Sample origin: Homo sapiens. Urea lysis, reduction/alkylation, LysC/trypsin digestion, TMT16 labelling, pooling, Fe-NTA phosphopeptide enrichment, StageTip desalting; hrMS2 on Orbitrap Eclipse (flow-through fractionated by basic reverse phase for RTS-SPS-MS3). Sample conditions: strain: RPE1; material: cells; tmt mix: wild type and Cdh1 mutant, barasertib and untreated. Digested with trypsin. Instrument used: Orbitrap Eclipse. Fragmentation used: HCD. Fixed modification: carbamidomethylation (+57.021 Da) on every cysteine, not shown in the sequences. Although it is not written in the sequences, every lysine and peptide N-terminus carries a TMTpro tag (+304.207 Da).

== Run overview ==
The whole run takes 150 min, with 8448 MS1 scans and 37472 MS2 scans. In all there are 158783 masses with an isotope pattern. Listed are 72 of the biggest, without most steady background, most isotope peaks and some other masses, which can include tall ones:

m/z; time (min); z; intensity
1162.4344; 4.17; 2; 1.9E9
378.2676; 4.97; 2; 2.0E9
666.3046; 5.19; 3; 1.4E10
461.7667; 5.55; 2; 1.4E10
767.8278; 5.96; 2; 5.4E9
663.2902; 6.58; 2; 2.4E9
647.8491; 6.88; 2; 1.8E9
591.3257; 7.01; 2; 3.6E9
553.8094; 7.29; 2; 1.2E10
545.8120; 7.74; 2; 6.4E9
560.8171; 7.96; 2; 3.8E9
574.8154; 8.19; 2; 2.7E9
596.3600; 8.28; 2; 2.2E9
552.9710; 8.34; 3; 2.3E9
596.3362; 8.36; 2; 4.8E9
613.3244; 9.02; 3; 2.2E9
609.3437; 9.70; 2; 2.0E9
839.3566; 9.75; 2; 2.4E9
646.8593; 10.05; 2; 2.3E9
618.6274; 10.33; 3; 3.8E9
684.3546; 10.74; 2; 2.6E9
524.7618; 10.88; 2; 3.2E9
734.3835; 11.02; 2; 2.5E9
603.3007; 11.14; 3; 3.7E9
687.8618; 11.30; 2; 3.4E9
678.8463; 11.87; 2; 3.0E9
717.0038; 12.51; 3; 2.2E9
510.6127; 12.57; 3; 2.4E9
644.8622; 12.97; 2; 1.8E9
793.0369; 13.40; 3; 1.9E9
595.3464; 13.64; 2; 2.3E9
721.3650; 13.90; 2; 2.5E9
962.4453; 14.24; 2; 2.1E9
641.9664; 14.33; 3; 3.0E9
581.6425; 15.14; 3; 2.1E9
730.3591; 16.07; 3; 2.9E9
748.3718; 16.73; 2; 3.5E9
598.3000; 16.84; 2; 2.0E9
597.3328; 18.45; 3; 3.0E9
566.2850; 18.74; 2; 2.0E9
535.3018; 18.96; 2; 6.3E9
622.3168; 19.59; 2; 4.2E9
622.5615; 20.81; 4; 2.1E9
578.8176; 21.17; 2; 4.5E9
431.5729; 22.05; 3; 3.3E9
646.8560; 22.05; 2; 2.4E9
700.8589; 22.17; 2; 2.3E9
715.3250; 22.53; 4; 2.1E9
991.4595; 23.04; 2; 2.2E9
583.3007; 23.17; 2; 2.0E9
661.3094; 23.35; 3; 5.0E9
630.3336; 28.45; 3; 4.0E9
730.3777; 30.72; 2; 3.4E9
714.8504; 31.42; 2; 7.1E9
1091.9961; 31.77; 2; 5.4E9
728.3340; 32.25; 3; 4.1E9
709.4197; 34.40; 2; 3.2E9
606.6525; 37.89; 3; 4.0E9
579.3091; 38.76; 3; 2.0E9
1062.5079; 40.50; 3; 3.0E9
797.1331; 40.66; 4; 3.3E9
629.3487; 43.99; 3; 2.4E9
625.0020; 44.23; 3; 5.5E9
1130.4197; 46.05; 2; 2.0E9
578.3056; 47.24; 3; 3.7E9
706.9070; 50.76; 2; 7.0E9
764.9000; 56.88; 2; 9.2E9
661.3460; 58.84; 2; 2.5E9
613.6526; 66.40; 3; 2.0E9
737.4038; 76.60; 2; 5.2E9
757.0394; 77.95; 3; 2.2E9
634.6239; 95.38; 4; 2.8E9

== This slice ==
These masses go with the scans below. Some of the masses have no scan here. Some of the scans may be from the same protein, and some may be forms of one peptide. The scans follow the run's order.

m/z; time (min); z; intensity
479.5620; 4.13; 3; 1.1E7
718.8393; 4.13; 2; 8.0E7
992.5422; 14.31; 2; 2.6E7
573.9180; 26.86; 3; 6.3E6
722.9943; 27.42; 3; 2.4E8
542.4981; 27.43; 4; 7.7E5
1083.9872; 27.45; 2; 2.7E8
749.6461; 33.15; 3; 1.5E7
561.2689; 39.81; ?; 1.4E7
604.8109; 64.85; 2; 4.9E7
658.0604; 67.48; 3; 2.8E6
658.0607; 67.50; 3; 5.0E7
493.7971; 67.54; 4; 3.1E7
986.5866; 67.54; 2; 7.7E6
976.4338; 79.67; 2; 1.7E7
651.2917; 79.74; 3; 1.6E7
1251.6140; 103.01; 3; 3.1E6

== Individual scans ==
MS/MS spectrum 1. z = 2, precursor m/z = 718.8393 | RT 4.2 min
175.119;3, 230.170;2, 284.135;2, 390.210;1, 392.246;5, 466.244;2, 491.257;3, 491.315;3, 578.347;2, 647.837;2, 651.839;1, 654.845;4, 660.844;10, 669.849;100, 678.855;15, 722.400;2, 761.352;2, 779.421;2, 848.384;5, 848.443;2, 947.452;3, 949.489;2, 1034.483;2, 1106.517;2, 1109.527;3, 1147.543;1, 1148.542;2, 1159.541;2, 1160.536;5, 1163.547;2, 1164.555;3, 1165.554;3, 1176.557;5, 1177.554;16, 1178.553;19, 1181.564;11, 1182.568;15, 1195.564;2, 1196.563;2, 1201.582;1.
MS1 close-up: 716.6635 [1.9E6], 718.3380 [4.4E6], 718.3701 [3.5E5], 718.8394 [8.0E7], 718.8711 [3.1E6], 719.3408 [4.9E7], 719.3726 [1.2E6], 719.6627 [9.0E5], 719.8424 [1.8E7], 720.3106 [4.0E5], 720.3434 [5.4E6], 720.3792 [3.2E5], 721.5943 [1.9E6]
Peptide call: SVSGSGS[+79.9663]TAGSR
Probability correct: 90%
Protein: Plectin (PLEC, Q15149)
Fragment assignments: y1 (175.119), y4 (390.210), b1 (392.246), y5 (491.257), b2 (491.315), b3 (578.347), precursor-H3PO4^2 (669.849), b5 (722.400), y9-H3PO4 (761.352), b6 (779.421), y10-H3PO4 (848.384), b7-H3PO4 (848.443), y11-H3PO4 (947.452), b8-H3PO4 (949.489)

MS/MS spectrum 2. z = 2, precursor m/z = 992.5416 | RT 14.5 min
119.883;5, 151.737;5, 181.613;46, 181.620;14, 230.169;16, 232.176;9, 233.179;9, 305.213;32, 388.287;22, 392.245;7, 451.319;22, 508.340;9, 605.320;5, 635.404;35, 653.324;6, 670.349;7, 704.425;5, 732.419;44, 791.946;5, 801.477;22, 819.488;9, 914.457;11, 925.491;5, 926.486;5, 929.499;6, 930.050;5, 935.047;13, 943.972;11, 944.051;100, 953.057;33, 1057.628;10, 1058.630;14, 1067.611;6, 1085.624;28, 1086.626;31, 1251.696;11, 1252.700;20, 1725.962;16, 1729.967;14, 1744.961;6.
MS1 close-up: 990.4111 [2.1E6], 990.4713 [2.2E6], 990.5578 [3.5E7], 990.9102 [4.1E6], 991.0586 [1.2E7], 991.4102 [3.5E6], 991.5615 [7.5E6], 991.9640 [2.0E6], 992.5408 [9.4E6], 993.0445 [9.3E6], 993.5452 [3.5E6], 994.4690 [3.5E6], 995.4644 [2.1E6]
Peptide call: SCTKPS[+79.9663]PSK
Probability correct: 99%
Protein: Anillin (ANLN, Q9NQW6)
Fragment assignments: intact tag (305.213), b1 (392.245), y1 (451.319), y3 (635.404), b3 (653.324), y4-H3PO4 (704.425), y5-H3PO4 (801.477), a4 (1057.628), b4-H2O (1067.611), b4 (1085.624), b4 isotope (1086.626), b6-H3PO4 (1251.696)

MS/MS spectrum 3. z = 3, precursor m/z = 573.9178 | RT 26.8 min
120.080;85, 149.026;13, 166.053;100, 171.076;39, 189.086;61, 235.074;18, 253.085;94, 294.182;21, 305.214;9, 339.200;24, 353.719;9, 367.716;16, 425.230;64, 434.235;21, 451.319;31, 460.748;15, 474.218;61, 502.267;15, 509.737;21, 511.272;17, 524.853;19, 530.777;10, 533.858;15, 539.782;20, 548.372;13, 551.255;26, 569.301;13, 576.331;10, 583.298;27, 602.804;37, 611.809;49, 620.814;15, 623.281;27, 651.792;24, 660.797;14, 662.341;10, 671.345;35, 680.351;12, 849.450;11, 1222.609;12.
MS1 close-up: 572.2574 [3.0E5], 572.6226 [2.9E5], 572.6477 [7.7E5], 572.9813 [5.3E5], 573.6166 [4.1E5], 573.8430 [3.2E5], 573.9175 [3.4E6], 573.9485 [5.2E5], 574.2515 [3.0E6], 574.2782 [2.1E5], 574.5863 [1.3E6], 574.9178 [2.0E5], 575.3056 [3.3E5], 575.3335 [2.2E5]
Peptide call: RGS[+79.9663]FDATGSGFSM[+15.9949]
Probability correct: 70%
Alternatives: none of these - 30%
Protein: Plectin (PLEC, Q15149), if the peptide is right
Fragment assignments: imm. F (120.080), y1 (166.053), y2-CH4SO (189.086), y2-H2O (235.074), y2 (253.085), b3-H3PO4^2 (294.182), intact tag (305.214), b4-H3PO4^2 (367.716), b5-H3PO4^2 (425.230), b6-H3PO4^2 (460.748), b5^2 (474.218), b6^2 (509.737), b7-H3PO4^2 (511.272), b8-H3PO4^2 (539.782), b7-H2O^2 (551.255), b9-H3PO4^2 (583.298), b10-H3PO4^2 (611.809), b9-H2O^2 (623.281), b10-H2O^2 (651.792), b10^2 (660.797), b5-H3PO4 (849.450), b10-H3PO4 (1222.609)

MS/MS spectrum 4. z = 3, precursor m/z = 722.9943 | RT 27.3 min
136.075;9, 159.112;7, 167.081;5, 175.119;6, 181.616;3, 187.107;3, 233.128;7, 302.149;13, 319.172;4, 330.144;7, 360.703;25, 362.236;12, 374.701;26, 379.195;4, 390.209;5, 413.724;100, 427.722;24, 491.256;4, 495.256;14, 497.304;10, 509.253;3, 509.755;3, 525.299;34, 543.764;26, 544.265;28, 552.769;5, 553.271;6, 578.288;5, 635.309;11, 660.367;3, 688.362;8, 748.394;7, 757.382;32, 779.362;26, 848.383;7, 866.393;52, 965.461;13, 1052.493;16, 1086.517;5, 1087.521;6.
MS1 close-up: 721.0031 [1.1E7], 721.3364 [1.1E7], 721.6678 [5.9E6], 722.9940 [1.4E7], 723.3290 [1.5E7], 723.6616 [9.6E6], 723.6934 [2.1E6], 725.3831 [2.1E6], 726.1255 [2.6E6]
Compared with scan 1, this peptide measures about 730.30 Da heavier. Shared peaks include that scan's y1, y4 and y5.
Peptide call: GYYS[+79.9663]PYSVSGSGSTAGSR
Probability correct: 99%
Protein: Plectin (PLEC, Q15149)
Fragment assignments: imm. Y (136.075), internal SV-CO (159.112), y1 (175.119), internal SV (187.107), y3-NH3 (302.149), y3 (319.172), b1 (362.236), y4 (390.209), y5 (491.256), a2 (497.304), b2 (525.299), y6 (578.288), y7 (635.309), a3 (660.367), b3 (688.362), b4-H3PO4 (757.382), y9 (779.362), y10-H2O (848.383), y10 (866.393), y11 (965.461), y12 (1052.493)

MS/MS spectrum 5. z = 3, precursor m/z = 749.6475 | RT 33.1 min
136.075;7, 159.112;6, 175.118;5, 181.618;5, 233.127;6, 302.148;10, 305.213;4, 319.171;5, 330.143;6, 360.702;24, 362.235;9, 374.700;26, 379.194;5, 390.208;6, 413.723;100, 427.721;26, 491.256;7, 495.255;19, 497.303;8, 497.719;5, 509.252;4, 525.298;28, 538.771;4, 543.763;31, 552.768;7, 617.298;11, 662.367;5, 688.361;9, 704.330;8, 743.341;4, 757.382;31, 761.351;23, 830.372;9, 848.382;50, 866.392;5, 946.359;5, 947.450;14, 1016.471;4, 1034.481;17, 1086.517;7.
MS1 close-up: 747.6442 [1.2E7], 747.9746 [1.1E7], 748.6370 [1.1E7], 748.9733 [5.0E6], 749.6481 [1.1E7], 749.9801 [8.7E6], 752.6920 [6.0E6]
Relative to scan 4, the neutral mass is about 79.96 Da heavier. The peaks in common include that scan's b1, b2, b3, y1, y3, y4 and y5. Moved by the same mass: scan 4's y10 to 946.359.
Peptide call: GYYS[+79.9663]PYSVSGSGS[+79.9663]TAGSR
Probability correct: 80%
Alternatives: GYYS[+79.9663]PYSVSGS[+79.9663]GSTAGSR - 15%
Protein: Plectin (PLEC, Q15149)
Fragment assignments, taking the likeliest candidate: imm. Y (136.075), y1 (175.118), y3-NH3 (302.148), intact tag (305.213), y3 (319.171), b1 (362.235), y4 (390.208), y5 (491.256), a2 (497.303), b2 (525.298), y7-H3PO4 (617.298), b3 (688.361), y8-H3PO4 (704.330), b4-H3PO4 (757.382), y9-H3PO4 (761.351), y10-H3PO4 (848.382), y10 (946.359), y11-H3PO4 (947.450), y12-H3PO4 (1034.481)

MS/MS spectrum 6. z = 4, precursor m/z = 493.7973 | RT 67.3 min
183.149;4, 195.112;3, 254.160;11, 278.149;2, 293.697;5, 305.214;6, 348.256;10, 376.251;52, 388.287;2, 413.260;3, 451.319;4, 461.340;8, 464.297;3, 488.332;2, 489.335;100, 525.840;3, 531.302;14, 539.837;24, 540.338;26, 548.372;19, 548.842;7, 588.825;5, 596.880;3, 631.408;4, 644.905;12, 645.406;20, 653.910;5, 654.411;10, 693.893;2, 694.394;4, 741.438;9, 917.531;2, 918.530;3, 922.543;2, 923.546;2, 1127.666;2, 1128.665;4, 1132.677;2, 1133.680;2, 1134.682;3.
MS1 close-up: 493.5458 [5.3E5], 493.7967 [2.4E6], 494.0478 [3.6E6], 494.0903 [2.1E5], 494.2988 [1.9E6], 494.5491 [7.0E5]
Peptide call: ALPPLPRPPT[+79.9663]PK
Probability correct: 99%
Protein: NAD-dependent protein deacylase sirtuin-6 (SIRT6, Q8N6T7)
Fragment assignments: internal PP (195.112), internal PR (254.160), intact tag (305.214), a1 (348.256), b1 (376.251), y5-H3PO4^2 (413.260), y1 (451.319), a2 (461.340), internal PLPR (464.297), b2 (489.335), y7-H3PO4^2 (539.837), y7-H3PO4^2 isotope (540.338), y2 (548.372), y7^2 (588.825), y3-H3PO4 (631.408), y9-H3PO4^2 (644.905), y9^2 (693.893)

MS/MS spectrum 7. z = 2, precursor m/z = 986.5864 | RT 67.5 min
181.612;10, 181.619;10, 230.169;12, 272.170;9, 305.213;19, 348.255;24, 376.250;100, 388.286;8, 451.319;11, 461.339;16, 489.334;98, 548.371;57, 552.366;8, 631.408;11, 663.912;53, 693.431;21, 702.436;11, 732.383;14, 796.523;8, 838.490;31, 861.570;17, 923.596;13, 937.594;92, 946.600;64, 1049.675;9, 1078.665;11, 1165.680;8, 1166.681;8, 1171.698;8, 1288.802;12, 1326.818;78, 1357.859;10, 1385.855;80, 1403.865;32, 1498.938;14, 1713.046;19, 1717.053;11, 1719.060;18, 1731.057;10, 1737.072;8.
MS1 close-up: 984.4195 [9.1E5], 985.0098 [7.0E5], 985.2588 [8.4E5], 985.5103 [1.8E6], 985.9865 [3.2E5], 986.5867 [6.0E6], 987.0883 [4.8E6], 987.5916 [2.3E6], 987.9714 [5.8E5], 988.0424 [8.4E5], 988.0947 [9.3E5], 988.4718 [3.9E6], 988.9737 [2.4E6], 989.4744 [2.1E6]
The same neutral mass as scan 6, in a different charge state and at about the same time. Shared peaks include that scan's b1, b2, y1 and y2.
Peptide call: ALPPLPRPPT[+79.9663]PK
Probability correct: 99%
Protein: NAD-dependent protein deacylase sirtuin-6 (SIRT6, Q8N6T7)
Fragment assignments: intact tag (305.213), a1 (348.255), b1 (376.250), y1 (451.319), a2 (461.339), b2 (489.334), y2 (548.371), y3-H3PO4 (631.408), b10-H3PO4^2 (663.912), y10-H3PO4^2 (693.431), b5 (796.523), precursor-H3PO4^2 (937.594), b7 (1049.675), y7-H3PO4 (1078.665), y9-H3PO4 (1288.802), b10-H3PO4 (1326.818), y10-H3PO4 (1385.855), y11-H3PO4 (1498.938)

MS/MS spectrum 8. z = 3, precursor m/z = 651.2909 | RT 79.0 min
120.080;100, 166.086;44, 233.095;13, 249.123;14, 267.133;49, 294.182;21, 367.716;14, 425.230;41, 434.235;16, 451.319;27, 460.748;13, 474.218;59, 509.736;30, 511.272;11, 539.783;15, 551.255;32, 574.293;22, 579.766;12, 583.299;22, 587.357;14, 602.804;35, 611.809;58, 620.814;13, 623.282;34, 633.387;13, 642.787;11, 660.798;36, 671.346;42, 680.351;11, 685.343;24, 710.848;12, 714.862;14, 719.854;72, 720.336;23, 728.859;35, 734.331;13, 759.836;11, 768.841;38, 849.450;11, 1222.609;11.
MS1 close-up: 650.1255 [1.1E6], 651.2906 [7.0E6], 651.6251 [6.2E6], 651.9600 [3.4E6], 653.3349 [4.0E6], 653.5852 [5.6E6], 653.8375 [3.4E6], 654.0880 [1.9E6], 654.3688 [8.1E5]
Peptide call: RGS[+79.9663]FDATGSGFSMTF
Probability correct: 99%
Protein: Plectin (PLEC, Q15149)
Fragment assignments: imm. F (120.080), y1 (166.086), internal MT (233.095), y2-H2O (249.123), y2 (267.133), b3-H3PO4^2 (294.182), b4-H3PO4^2 (367.716), b5-H3PO4^2 (425.230), b6-H3PO4^2 (460.748), b5^2 (474.218), b6^2 (509.736), b7-H3PO4^2 (511.272), b8-H3PO4^2 (539.783), b7-H2O^2 (551.255), b8-H2O^2 (579.766), b9-H3PO4^2 (583.299), b3-H3PO4 (587.357), b10-H3PO4^2 (611.809), b9-H2O^2 (623.282), b10^2 (660.798), b12-H3PO4^2 (728.859), b11^2 (734.331), b12-H2O^2 (768.841), b5-H3PO4 (849.450), b10-H3PO4 (1222.609)

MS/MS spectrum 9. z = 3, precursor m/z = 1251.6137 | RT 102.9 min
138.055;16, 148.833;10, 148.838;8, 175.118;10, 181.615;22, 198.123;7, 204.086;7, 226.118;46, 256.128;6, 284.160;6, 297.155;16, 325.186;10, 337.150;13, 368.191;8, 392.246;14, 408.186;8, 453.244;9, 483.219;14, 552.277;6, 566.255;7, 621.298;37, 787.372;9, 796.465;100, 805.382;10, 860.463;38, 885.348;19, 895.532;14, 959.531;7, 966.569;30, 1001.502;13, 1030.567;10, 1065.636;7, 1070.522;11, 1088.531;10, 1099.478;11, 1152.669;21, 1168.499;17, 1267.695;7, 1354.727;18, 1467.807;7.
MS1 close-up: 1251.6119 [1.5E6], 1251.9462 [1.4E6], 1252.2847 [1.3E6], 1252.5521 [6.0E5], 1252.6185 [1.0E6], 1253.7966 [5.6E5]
Peptide call: SCS[+79.9663]PSPVSPQVQPQAADTISDSVAVPASLLGM[+15.9949]R
Probability correct: 85%
Alternatives: none of these - 15%
Protein: Anillin (ANLN, Q9NQW6)
Fragment assignments: y1 (175.118), internal PAS (256.128), internal SPV (284.160), internal PQA (297.155), internal PQV (325.186), internal PQAA (368.191), b1 (392.246), internal PQVQ (453.244), internal PQAAD (483.219), b2 (552.277), b3-H3PO4 (621.298), y8-CH4SO (796.465), b5-H3PO4 (805.382), y8 (860.463), b5-H2O (885.348), y9-CH4SO (895.532), y9 (959.531), y10-CH4SO (966.569), b7-H3PO4 (1001.502), y10 (1030.567), y11-CH4SO (1065.636), b8-H3PO4 (1088.531), b7 (1099.478), y12-CH4SO (1152.669), b8-H2O (1168.499), y13-CH4SO (1267.695), y14-CH4SO (1354.727), y15-CH4SO (1467.807)

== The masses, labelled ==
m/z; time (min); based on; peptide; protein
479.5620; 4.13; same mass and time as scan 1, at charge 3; SVSGSGS[+79.9663]TAGSR; PLEC
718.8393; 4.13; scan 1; SVSGSGS[+79.9663]TAGSR; PLEC
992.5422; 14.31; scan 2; SCTKPS[+79.9663]PSK; ANLN
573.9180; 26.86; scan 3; RGS[+79.9663]FDATGSGFSM[+15.9949] (uncertain); PLEC, if the peptide is right
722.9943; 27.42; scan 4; GYYS[+79.9663]PYSVSGSGSTAGSR; PLEC
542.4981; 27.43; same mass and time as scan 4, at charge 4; GYYS[+79.9663]PYSVSGSGSTAGSR; PLEC
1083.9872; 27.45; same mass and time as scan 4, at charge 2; GYYS[+79.9663]PYSVSGSGSTAGSR; PLEC
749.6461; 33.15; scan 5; GYYS[+79.9663]PYSVSGSGS[+79.9663]TAGSR (site uncertain); PLEC
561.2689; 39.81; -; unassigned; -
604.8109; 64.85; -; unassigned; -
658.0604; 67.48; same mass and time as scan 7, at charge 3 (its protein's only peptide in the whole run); ALPPLPRPPT[+79.9663]PK; SIRT6 (rests on one peptide)
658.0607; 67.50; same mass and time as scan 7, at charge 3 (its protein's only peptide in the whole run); ALPPLPRPPT[+79.9663]PK; SIRT6 (rests on one peptide)
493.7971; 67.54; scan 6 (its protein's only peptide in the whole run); ALPPLPRPPT[+79.9663]PK; SIRT6 (rests on one peptide)
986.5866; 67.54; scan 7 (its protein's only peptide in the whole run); ALPPLPRPPT[+79.9663]PK; SIRT6 (rests on one peptide)
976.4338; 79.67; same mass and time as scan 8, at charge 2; RGS[+79.9663]FDATGSGFSMTF; PLEC
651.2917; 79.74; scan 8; RGS[+79.9663]FDATGSGFSMTF; PLEC
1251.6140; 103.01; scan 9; SCS[+79.9663]PSPVSPQVQPQAADTISDSVAVPASLLGM[+15.9949]R; ANLN

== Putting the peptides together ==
- Scans 1, 4, 5 and 8: 3 peptides of Plectin (PLEC, Q15149). These scans cover residues 4610-4627 and 4640-4654 of its 4684 residues. Scan 3 may belong here too.
- Scans 2 and 9: 2 peptides of Anillin (ANLN, Q9NQW6). These scans cover residues 60-68 and 95-127 of its 1124 residues.